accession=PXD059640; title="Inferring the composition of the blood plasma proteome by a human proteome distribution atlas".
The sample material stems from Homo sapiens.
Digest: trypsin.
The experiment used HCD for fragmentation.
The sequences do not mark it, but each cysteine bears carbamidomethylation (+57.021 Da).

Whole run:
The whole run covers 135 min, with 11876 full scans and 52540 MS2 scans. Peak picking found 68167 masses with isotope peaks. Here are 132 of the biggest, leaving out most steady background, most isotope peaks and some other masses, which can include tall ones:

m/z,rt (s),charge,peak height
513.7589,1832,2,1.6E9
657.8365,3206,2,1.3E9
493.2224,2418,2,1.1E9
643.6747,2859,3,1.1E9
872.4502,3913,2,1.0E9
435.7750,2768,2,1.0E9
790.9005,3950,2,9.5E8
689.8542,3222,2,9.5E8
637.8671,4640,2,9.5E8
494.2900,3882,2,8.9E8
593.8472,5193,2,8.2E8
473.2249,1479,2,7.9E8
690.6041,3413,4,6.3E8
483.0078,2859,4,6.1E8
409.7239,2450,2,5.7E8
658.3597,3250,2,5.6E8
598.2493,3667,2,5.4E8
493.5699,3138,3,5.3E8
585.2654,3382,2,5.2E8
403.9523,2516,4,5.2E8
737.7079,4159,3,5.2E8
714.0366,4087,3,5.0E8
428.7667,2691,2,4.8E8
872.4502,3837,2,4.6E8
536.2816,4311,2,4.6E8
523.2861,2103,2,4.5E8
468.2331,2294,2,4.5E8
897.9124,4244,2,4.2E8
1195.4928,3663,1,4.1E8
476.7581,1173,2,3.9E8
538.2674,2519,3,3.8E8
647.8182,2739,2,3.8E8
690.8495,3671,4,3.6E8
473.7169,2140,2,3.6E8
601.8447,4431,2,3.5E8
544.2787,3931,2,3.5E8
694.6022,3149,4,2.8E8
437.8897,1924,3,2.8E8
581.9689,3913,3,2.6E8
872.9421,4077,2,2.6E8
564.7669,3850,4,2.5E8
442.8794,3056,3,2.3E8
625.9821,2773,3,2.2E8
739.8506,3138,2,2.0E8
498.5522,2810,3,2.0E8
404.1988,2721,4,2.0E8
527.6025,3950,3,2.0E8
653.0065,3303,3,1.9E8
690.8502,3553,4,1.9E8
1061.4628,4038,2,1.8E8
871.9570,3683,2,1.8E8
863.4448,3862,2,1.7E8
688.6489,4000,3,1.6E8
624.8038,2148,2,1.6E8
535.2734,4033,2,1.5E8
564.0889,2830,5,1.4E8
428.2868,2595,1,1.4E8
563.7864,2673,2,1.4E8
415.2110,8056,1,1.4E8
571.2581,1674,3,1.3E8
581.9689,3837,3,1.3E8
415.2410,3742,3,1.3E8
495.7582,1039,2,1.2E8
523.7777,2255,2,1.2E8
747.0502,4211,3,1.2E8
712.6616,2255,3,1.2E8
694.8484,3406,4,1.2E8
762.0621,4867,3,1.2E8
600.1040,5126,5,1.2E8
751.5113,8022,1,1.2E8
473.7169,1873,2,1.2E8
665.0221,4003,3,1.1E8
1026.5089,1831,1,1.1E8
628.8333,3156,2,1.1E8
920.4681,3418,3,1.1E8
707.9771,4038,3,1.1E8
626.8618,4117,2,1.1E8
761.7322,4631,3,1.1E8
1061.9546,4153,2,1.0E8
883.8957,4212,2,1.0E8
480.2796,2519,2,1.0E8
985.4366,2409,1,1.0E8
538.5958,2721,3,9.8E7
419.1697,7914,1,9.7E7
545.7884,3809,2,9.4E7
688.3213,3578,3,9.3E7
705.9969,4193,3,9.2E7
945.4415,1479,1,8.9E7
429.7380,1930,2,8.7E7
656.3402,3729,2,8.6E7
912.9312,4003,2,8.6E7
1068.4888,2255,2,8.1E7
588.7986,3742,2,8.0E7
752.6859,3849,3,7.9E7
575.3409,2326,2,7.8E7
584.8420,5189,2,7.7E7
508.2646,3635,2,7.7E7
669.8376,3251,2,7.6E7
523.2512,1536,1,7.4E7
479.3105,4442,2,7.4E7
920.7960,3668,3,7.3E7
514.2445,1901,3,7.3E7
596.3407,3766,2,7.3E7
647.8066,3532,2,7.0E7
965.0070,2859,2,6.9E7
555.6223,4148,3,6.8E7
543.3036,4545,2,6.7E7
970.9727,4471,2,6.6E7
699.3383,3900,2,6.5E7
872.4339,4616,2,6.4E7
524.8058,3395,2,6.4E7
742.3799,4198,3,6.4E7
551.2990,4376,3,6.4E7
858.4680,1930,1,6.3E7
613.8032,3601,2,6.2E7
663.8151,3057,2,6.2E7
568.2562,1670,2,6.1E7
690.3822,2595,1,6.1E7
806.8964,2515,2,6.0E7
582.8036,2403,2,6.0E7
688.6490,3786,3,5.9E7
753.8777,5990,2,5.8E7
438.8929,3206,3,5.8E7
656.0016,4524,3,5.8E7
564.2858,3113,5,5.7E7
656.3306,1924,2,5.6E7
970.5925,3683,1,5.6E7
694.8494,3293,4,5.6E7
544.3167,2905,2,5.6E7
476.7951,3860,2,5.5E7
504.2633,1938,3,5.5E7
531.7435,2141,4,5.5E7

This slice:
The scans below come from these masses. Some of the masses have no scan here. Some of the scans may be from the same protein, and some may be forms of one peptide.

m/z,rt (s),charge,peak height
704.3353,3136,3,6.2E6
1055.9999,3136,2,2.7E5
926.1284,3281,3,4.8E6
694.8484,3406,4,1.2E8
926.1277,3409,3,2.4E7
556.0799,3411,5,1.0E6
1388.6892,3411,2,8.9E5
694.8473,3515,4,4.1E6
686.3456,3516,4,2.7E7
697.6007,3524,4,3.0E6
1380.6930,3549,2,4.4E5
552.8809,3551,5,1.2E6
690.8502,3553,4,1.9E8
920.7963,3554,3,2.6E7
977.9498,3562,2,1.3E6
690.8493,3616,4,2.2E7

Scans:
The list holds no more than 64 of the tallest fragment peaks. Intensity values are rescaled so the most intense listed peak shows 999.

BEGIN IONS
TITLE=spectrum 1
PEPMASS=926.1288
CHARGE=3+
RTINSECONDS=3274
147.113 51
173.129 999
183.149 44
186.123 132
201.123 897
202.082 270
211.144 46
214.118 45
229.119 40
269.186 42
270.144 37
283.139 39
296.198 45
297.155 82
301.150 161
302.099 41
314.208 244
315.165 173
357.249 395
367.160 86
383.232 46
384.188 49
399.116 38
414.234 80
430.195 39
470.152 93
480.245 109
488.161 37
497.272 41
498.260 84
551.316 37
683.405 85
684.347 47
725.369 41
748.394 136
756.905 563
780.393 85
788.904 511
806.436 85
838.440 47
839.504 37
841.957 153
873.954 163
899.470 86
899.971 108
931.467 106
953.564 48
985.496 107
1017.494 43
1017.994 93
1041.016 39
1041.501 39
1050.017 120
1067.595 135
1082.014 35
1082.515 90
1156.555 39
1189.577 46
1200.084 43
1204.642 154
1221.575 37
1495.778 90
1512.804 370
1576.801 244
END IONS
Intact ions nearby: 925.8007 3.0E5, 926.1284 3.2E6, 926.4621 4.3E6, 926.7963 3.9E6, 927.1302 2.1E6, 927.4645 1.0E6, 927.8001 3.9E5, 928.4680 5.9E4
Peaks accounted for: 147.11 y1+; 173.13 a2+; 183.15 internal PL-CO; 186.12 internal NV-CO; 201.12 b2+; 202.08 internal SN; 211.14 internal PL; 214.12 internal NV; 229.12 internal VE; 283.14 internal SNV-H2O; 296.20 b3-H2O+; 297.16 internal LSN-H2O; 301.15 internal SNV; 302.10 internal EGD; 314.21 b3+; 315.17 internal LSN; 357.25 y3+; 383.23 b4-H2O+; 414.23 internal LSNV; 430.20 internal SNVE; 497.27 b5-H2O+; 498.26 b5-NH3+; 683.41 y6+; 756.91 y13-CH4SO++; 780.39 y13-NH3++; 788.90 y13++; 806.44 y14-CH4SO++; 838.44 y14++; 839.50 y7+; 841.96 y15-CH4SO++; 873.95 y15++; 899.47 y16-CH4SO++; 899.97 y16-CH4SO++ M+1; 931.47 y16++; 953.56 y8+; 985.50 y18-CH4SO++; 1017.49 y18++; 1017.99 y18++ M+1; 1050.02 y19-CH4SO++; 1067.60 y9+; 1082.01 y19++; 1082.52 y19++ M+1; 1204.64 y10+; 1512.80 y13-CH4SO+; 1576.80 y13+
Top candidate: SLLSNVEGDN[+0.9840]AVPM[+15.9949]QHNNRPTQPLK
Match confidence: very strong, 99%
Could also be: -

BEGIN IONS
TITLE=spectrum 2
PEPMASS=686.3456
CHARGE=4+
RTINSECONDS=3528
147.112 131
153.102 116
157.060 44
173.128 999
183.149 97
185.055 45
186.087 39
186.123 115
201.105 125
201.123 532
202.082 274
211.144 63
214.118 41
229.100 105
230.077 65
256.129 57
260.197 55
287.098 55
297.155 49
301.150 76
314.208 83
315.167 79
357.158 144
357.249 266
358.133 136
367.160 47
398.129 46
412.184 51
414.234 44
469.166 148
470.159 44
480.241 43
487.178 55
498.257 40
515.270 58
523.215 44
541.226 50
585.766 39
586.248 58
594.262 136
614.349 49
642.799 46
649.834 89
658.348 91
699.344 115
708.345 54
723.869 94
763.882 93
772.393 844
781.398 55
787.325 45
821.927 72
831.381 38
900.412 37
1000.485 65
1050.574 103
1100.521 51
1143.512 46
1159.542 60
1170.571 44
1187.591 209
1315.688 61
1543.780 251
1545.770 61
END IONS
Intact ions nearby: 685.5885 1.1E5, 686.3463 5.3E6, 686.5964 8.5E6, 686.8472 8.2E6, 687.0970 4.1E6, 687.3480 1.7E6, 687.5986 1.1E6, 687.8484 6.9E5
Peaks accounted for: 147.11 y1+; 173.13 a2+; 183.15 internal PL-CO; 186.09 internal NA; 186.12 internal NV-CO; 201.11 internal PM-CO; 201.12 b2+; 202.08 internal SN; 211.14 internal PL; 214.12 internal NV; 229.10 internal PM; 230.08 internal DN; 260.20 y2+; 287.10 internal GDN; 297.16 internal LSN-H2O; 301.15 internal SNV; 314.21 b3+; 315.17 internal LSN; 357.16 internal PMQ; 357.25 y3+; 358.13 internal GDNA; 414.23 internal LSNV; 498.26 b5-NH3+; 614.35 b6+; 649.83 y11-NH3++; 658.35 y11++; 723.87 y12++; 763.88 y13-NH3++; 772.39 y13++; 821.93 y14++; 1000.49 y18++; 1050.57 y9+; 1100.52 b11+; 1315.69 y11+; 1543.78 y13+
Top candidate: SLLSNVEGDNAVPMQHN[-17.0265]NRPTQPLK
Match confidence: very weak, 30%
Could also be: SLLSNVEGDNAVPMQHNN[-17.0265]RPTQPLK [very weak, 30%]; SLLSNVEGDNAVPMQHNNRPTQ[-17.0265]PLK [very weak, 10%]

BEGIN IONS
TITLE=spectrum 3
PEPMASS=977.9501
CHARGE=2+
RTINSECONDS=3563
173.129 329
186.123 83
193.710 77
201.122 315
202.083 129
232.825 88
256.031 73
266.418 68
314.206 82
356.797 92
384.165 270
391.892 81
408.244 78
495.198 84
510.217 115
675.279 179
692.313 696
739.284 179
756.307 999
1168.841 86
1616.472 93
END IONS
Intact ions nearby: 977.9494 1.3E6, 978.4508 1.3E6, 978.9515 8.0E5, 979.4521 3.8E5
Peaks accounted for: 173.13 a2+; 201.12 b2+; 202.08 internal SN; 314.21 b3+; 384.17 y3+; 495.20 y4-NH3+; 692.31 y6-CH4SO+; 739.28 y6-NH3+; 756.31 y6+
Top candidate: SLLSNVEGDNAVPM[+15.9949]QHNN
Match confidence: weak, 60%
Could also be: -

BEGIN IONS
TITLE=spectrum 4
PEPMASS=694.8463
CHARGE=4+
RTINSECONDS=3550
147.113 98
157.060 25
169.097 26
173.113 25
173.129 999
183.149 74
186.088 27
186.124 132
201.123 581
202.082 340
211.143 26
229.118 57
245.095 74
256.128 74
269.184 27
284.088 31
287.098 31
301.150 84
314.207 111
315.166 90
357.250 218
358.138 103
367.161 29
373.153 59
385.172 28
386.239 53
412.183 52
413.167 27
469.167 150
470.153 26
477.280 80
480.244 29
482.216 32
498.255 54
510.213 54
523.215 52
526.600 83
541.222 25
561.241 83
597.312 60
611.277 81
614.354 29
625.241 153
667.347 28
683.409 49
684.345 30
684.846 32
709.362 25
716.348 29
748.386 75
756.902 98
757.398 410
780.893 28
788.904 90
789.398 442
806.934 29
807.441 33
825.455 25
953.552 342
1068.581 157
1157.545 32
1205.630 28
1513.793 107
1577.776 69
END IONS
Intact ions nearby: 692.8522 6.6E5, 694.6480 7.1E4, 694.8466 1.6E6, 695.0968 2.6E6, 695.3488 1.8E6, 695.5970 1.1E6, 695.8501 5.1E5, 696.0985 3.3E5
The same neutral mass as scan 1, in a different charge state, but 5 min later. A modification may sit on another residue here, which would move the fragments between the two sites. Recurring here: scan 1's b2+, b3+, y1+, y3+, y6+ and y8+.
Peaks accounted for: 147.11 y1+; 173.13 a2+; 183.15 internal PL-CO; 186.09 internal NA; 201.12 b2+; 202.08 internal SN; 211.14 internal PL; 229.12 internal VE; 245.10 internal PM[+15.9949]; 287.10 internal GDN; 301.15 internal SNV; 314.21 b3+; 315.17 internal LSN; 357.25 y3+; 358.14 internal GDNA; 373.15 internal PM[+15.9949]Q; 477.28 y8++; 498.26 b5-NH3+; 510.21 internal PM[+15.9949]QH; 526.60 y13+++; 614.35 b6+; 625.24 internal PM[+15.9949]QHN[+0.9840]; 667.35 y11++; 683.41 y6+; 757.40 y13-CH4SO++; 789.40 y13++; 953.55 y8+; 1068.58 y9+; 1205.63 y10+; 1513.79 y13-CH4SO+; 1577.78 y13+
Top candidate: SLLSNVEGDNAVPM[+15.9949]QHN[+0.9840]NRPTQPLK
Match confidence: strong, 90%
Could also be: -

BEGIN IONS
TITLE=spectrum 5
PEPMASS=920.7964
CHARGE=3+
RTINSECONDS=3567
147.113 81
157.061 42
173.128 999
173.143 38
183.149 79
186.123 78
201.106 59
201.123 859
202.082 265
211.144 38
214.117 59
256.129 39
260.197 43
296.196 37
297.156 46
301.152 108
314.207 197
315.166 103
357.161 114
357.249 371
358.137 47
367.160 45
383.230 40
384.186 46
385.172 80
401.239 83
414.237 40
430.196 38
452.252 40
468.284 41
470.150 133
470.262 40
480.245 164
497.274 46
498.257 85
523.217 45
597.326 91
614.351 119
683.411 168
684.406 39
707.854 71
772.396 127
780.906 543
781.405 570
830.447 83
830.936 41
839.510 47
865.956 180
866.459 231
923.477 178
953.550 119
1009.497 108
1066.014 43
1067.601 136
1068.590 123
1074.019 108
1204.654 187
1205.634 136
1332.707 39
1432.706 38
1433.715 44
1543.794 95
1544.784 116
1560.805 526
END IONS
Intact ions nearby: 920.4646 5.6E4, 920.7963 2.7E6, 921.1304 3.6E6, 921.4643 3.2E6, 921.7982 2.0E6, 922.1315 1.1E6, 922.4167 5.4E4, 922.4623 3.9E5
Compared with scan 4, this peptide measures about 15.99 Da lighter. Recurring here: scan 4's b2+, b3+, b6+, y1+, y3+, y6+ and y8+.
Peaks accounted for: 147.11 y1+; 173.13 a2+; 183.15 internal PL-CO; 186.12 internal NV-CO; 201.12 b2+; 202.08 internal SN; 211.14 internal PL; 214.12 internal NV; 260.20 y2+; 296.20 b3-H2O+; 297.16 internal LSN-H2O; 301.15 internal SNV; 314.21 b3+; 315.17 internal LSN; 357.16 internal PMQ; 357.25 y3+; 383.23 b4-H2O+; 401.24 b4+; 414.24 internal LSNV; 430.20 internal SNVE; 468.28 y4-NH3+; 497.27 b5-H2O+; 498.26 b5-NH3+; 597.33 b6-NH3+; 614.35 b6+; 683.41 y6+; 772.40 y13-NH3++; 780.91 y13++; 781.41 y13++ M+1; 830.45 y14++; 839.51 y7+; 865.96 y15++; 866.46 y15++ M+1; 923.48 y16++; 953.55 y8+; 1009.50 y18++; 1067.60 y9+; 1074.02 y19++; 1204.65 y10+; 1332.71 y11+; 1560.81 y13+
Top candidate: SLLSNVEGDN[+0.9840]AVPMQHNNRPTQPLK
Match confidence: very strong, 98%
Could also be: -

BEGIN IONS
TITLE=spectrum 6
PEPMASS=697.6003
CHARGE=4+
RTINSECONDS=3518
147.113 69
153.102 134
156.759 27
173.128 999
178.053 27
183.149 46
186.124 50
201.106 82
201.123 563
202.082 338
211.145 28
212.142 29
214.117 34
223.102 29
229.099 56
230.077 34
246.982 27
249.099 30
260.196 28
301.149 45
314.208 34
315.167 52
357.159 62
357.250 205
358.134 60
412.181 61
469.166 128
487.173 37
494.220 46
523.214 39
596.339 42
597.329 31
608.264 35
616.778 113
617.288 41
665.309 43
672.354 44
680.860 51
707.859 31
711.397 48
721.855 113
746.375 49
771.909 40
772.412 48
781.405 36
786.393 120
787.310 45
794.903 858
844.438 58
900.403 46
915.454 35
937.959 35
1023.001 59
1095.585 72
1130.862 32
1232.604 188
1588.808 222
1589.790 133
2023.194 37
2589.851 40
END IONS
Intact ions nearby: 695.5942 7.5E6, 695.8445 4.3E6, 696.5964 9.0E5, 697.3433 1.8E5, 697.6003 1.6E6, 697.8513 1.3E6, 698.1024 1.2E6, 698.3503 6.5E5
Relative to scan 5, the neutral mass is about 27.00 Da heavier. The peaks in common include that scan's b2+, b3+, y1+, y2+ and y3+. Moved by the same mass, divided by the ion's charge: that scan's y18++ to 1023.00.
Peaks accounted for: 147.11 y1+; 173.13 a2+; 183.15 internal PL-CO; 186.12 internal NV-CO; 201.11 internal PM-CO; 201.12 b2+; 202.08 internal SN; 211.15 internal PL; 214.12 internal NV; 229.10 internal PM; 230.08 internal DN; 260.20 y2+; 301.15 internal SNV; 314.21 b3+; 315.17 internal LSN; 357.16 internal PMQ; 357.25 y3+; 358.13 internal GDNA; 494.22 internal PMQH; 596.34 b6-H2O+; 597.33 b6-NH3+; 608.26 internal PMQHN; 672.35 y11-NH3++; 680.86 y11++; 711.40 y6+; 746.38 y12++; 786.39 y13-NH3++; 794.90 y13++; 844.44 y14++; 915.45 b9+; 1023.00 y18++; 1095.59 y9+; 1588.81 y13+
Top candidate: SLLSNVEGDNAVPMQHNNRPT[+27.9949]QPLK
Match confidence: moderate, 75%
Could also be: -

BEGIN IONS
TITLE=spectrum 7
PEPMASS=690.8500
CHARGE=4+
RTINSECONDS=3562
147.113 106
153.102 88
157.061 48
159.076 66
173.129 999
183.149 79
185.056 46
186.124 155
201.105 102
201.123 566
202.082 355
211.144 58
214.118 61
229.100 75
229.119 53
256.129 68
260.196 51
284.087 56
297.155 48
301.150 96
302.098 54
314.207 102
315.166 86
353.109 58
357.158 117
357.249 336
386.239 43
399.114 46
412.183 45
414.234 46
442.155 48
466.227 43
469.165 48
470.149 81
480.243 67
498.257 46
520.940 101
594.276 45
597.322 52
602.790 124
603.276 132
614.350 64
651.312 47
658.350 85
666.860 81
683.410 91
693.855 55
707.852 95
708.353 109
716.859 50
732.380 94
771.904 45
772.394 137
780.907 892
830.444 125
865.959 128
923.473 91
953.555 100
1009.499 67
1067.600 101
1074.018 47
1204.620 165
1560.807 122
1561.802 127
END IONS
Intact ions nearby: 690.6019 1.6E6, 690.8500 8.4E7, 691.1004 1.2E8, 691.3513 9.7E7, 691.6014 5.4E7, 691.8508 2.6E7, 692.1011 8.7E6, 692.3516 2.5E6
The same neutral mass as scan 5, in a different charge state and at about the same time. Shared peaks include that scan's y9+, y13+, y13++, y14++, y15++, y16++, y18++ and y19++.
Peaks accounted for: 147.11 y1+; 173.13 a2+; 183.15 internal PL-CO; 186.12 internal NV-CO; 201.11 internal PM-CO; 201.12 b2+; 202.08 internal SN; 211.14 internal PL; 214.12 internal NV; 229.10 internal PM; 229.12 internal VE; 260.20 y2+; 284.09 internal EGD-H2O; 297.16 internal LSN-H2O; 301.15 internal SNV; 302.10 internal EGD; 314.21 b3+; 315.17 internal LSN; 357.16 internal PMQ; 357.25 y3+; 414.23 internal LSNV; 498.26 b5-NH3+; 520.94 y13+++; 597.32 b6-NH3+; 614.35 b6+; 658.35 y11-NH3++; 666.86 y11++; 683.41 y6+; 732.38 y12++; 771.90 y13-H2O++; 772.39 y13-NH3++; 780.91 y13++; 830.44 y14++; 865.96 y15++; 923.47 y16++; 953.56 y8+; 1009.50 y18++; 1067.60 y9+; 1074.02 y19++; 1560.81 y13+; 1561.80 y13+ M+1
Top candidate: SLLSNVEGDN[+0.9840]AVPMQHNNRPTQPLK
Match confidence: very strong, 98%
Could also be: -

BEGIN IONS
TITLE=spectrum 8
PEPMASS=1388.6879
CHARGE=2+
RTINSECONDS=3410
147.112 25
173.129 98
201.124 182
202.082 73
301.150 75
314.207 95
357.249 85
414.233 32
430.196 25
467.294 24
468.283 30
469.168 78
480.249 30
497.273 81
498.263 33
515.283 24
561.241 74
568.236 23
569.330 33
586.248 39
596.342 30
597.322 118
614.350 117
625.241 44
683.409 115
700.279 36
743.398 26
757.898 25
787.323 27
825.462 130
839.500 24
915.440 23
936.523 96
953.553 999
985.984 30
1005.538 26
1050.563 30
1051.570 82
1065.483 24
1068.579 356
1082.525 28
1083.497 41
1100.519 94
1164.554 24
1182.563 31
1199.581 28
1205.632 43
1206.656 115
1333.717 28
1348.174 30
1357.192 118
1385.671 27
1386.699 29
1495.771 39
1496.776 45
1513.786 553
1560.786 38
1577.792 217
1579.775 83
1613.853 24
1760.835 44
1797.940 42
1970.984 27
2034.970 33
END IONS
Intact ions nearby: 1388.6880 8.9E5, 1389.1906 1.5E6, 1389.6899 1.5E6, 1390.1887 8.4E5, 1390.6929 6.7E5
The same neutral mass as scan 1, in a different charge state, but 2 min later. A modification may sit on another residue here, which would move the fragments between the two sites. The peaks in common include that scan's b2+, b3+, y1+, y3+, y6+, y7+ and y8+.
Peaks accounted for: 147.11 y1+; 173.13 a2+; 201.12 b2+; 202.08 internal SN; 301.15 internal SNV; 314.21 b3+; 357.25 y3+; 414.23 internal LSNV; 430.20 internal SNVE; 467.29 y4-H2O+; 468.28 y4-NH3+; 497.27 b5-H2O+; 498.26 b5-NH3+; 515.28 b5+; 569.33 y5-NH3+; 596.34 b6-H2O+; 597.32 b6-NH3+; 614.35 b6+; 625.24 internal PM[+15.9949]QHN[+0.9840]; 683.41 y6+; 743.40 b7+; 839.50 y7+; 915.44 b9+; 936.52 y8-NH3+; 953.55 y8+; 1050.56 y9-H2O+; 1068.58 y9+; 1083.50 b11-NH3+; 1100.52 b11+; 1182.56 b12-NH3+; 1199.58 b12+; 1205.63 y10+; 1513.79 y13-CH4SO+; 1577.79 y13+; 1797.94 y16-CH4SO+
Top candidate: SLLSNVEGDNAVPM[+15.9949]QHN[+0.9840]NRPTQPLK
Match confidence: very strong, 98%
Could also be: -

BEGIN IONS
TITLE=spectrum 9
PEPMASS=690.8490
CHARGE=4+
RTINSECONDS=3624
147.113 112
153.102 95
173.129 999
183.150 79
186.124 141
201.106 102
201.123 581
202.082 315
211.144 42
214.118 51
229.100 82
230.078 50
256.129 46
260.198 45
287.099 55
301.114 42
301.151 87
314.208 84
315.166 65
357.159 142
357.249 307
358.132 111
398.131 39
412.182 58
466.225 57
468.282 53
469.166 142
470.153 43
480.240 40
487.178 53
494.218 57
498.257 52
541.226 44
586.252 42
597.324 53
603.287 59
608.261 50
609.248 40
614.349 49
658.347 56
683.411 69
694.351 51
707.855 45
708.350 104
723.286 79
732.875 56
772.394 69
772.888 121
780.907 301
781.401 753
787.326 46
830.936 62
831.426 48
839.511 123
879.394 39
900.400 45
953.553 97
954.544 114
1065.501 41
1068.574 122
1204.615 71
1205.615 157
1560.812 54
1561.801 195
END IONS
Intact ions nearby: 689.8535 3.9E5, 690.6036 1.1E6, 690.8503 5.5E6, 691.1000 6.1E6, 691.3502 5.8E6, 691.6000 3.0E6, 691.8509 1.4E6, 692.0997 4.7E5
Same neutral mass as scan 5, in a different charge state. A modification may sit on another residue here, which would move the fragments between the two sites. The peaks in common include scan 5's b2+, b3+, b6+, y1+, y2+, y3+, y6+ and y7+.
Peaks accounted for: 147.11 y1+; 173.13 a2+; 183.15 internal PL-CO; 186.12 internal NV-CO; 201.11 internal PM-CO; 201.12 b2+; 202.08 internal SN; 211.14 internal PL; 214.12 internal NV; 229.10 internal PM; 230.08 internal DN; 260.20 y2+; 287.10 internal GDN; 301.11 internal DNA; 301.15 internal SNV; 314.21 b3+; 315.17 internal LSN; 357.16 internal PMQ; 357.25 y3+; 468.28 y4-NH3+; 494.22 internal PMQH; 498.26 b5-NH3+; 597.32 b6-NH3+; 608.26 internal PMQHN; 614.35 b6+; 658.35 y11-H2O++; 683.41 y6+; 723.29 internal PMQHNN[+0.9840]; 732.88 y12++; 772.39 y13-H2O++; 772.89 y13-NH3++; 781.40 y13++; 830.94 y14++; 839.51 y7+; 954.54 y8+; 1065.50 y19-NH3++; 1068.57 y9+; 1561.80 y13+
Top candidate: SLLSNVEGDNAVPMQHNN[+0.9840]RPTQPLK
Match confidence: weak, 60%
Could also be: SLLSNVEGDNAVPMQHN[+0.9840]NRPTQPLK [very weak, 35%]

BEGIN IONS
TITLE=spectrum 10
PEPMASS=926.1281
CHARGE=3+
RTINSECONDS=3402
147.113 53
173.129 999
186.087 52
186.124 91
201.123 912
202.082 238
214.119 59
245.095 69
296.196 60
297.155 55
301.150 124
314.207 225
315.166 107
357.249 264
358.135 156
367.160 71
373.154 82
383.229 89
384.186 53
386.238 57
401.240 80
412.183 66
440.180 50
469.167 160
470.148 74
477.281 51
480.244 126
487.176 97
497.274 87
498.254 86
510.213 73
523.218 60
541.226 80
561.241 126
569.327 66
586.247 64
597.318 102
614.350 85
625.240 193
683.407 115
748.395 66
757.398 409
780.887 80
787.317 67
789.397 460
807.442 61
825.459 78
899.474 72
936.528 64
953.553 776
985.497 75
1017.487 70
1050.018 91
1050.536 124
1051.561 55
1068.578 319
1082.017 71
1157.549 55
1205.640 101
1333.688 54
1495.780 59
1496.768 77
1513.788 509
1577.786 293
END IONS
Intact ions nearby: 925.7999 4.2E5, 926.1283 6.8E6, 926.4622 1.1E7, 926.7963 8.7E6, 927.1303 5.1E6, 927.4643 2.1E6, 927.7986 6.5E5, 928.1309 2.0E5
Same neutral mass as scan 8, in a different charge state and at about the same time. Recurring here: scan 8's b6+, y1+, y3+, y6+, y8+, y9+, y10+ and y13+.
Peaks accounted for: 147.11 y1+; 173.13 a2+; 186.09 internal NA; 186.12 internal NV-CO; 201.12 b2+; 202.08 internal SN; 214.12 internal NV; 245.10 internal PM[+15.9949]; 296.20 b3-H2O+; 297.16 internal LSN-H2O; 301.15 internal SNV; 314.21 b3+; 315.17 internal LSN; 357.25 y3+; 358.14 internal GDNA; 373.15 internal PM[+15.9949]Q; 383.23 b4-H2O+; 401.24 b4+; 477.28 y8++; 497.27 b5-H2O+; 498.25 b5-NH3+; 510.21 internal PM[+15.9949]QH; 569.33 y5-NH3+; 597.32 b6-NH3+; 614.35 b6+; 625.24 internal PM[+15.9949]QHN[+0.9840]; 683.41 y6+; 757.40 y13-CH4SO++; 780.89 y13-NH3++; 789.40 y13++; 936.53 y8-NH3+; 953.55 y8+; 985.50 y18-CH4SO++; 1017.49 y18++; 1050.02 y19-CH4SO++; 1051.56 y9-NH3+; 1068.58 y9+; 1082.02 y19++; 1205.64 y10+; 1333.69 y11+; 1513.79 y13-CH4SO+; 1577.79 y13+
Top candidate: SLLSNVEGDNAVPM[+15.9949]QHN[+0.9840]NRPTQPLK
Match confidence: very strong, 99%
Could also be: -

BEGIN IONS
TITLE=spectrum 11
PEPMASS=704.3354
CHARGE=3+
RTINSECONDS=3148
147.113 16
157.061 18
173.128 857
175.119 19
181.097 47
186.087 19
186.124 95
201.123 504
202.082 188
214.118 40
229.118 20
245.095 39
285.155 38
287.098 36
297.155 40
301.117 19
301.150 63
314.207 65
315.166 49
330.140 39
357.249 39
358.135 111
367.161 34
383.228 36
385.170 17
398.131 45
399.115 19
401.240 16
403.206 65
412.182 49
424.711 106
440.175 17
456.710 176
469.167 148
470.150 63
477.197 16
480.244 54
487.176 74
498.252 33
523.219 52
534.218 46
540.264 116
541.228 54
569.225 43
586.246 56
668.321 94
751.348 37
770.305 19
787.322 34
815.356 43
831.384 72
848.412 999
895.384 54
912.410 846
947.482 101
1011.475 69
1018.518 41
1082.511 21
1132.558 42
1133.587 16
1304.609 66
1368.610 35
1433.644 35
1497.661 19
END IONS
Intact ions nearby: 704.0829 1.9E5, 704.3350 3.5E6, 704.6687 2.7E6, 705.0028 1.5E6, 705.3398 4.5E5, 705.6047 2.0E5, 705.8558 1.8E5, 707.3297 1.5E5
Relative to scan 4, the neutral mass is about 665.37 Da lighter. The peaks in common include that scan's b2+ and b3+. Moved by the same mass, divided by the ion's charge: scan 4's y9+ to 403.21 (y3+ here), y10+ to 540.26 (y4+ here), y13+ to 912.41 (y7+ here), y13++ to 456.71 (y7++ here).
Peaks accounted for: 173.13 a2+; 175.12 y1+; 186.09 internal NA; 186.12 internal NV-CO; 201.12 b2+; 202.08 internal SN; 214.12 internal NV; 229.12 internal VE; 245.10 internal PM[+15.9949]; 285.16 internal NAV; 287.10 internal GDN; 297.16 internal LSN-H2O; 301.12 internal DNA; 301.15 internal SNV; 314.21 b3+; 315.17 internal LSN; 358.14 internal GDNA; 383.23 b4-H2O+; 401.24 b4+; 403.21 y3+; 424.71 y7-CH4SO++; 456.71 y7++; 498.25 b5-NH3+; 540.26 y4+; 668.32 y5+; 815.36 y6+; 848.41 y7-CH4SO+; 895.38 y7-NH3+; 912.41 y7+; 947.48 y8-CH4SO+; 1011.48 y8+; 1018.52 y9-CH4SO+; 1082.51 y9+; 1132.56 y10-CH4SO+; 1304.61 y12-CH4SO+; 1368.61 y12+; 1433.64 y13-CH4SO+; 1497.66 y13+
Top candidate: SLLSNVEGDNAVPM[+15.9949]QHNNR
Match confidence: very strong, 99%
Could also be: -

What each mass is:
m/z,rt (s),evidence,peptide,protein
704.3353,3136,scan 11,SLLSNVEGDNAVPM[+15.9949]QHNNR,CA1
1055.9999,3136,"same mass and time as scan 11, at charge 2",SLLSNVEGDNAVPM[+15.9949]QHNNR,CA1
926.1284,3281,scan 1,SLLSNVEGDN[+0.9840]AVPM[+15.9949]QHNNRPTQPLK,CA1
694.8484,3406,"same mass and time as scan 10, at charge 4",SLLSNVEGDNAVPM[+15.9949]QHN[+0.9840]NRPTQPLK,CA1
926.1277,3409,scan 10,SLLSNVEGDNAVPM[+15.9949]QHN[+0.9840]NRPTQPLK,CA1
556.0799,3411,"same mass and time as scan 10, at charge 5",SLLSNVEGDNAVPM[+15.9949]QHN[+0.9840]NRPTQPLK,CA1
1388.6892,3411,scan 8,SLLSNVEGDNAVPM[+15.9949]QHN[+0.9840]NRPTQPLK,CA1
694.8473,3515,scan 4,SLLSNVEGDNAVPM[+15.9949]QHN[+0.9840]NRPTQPLK,CA1
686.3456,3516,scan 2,SLLSNVEGDNAVPMQHN[-17.0265]NRPTQPLK (only a guess),"CA1, if the peptide is right"
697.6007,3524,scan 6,SLLSNVEGDNAVPMQHNNRPT[+27.9949]QPLK (uncertain),"CA1, if the peptide is right"
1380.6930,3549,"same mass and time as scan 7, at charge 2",SLLSNVEGDN[+0.9840]AVPMQHNNRPTQPLK,CA1
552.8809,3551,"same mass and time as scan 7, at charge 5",SLLSNVEGDN[+0.9840]AVPMQHNNRPTQPLK,CA1
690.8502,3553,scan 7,SLLSNVEGDN[+0.9840]AVPMQHNNRPTQPLK,CA1
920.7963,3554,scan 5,SLLSNVEGDN[+0.9840]AVPMQHNNRPTQPLK,CA1
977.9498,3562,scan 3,SLLSNVEGDNAVPM[+15.9949]QHNN (uncertain),"CA1, if the peptide is right"
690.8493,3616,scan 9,SLLSNVEGDNAVPMQHNN[+0.9840]RPTQPLK (site uncertain),CA1

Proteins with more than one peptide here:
- Scans 1, 4, 5, 7, 8, 9, 10 and 11: 2 peptides of Carbonic anhydrase 1 (CA1, P00915). These scans cover residues 229-253 of its 261 residues. Scans 2, 3 and 6 may belong here too.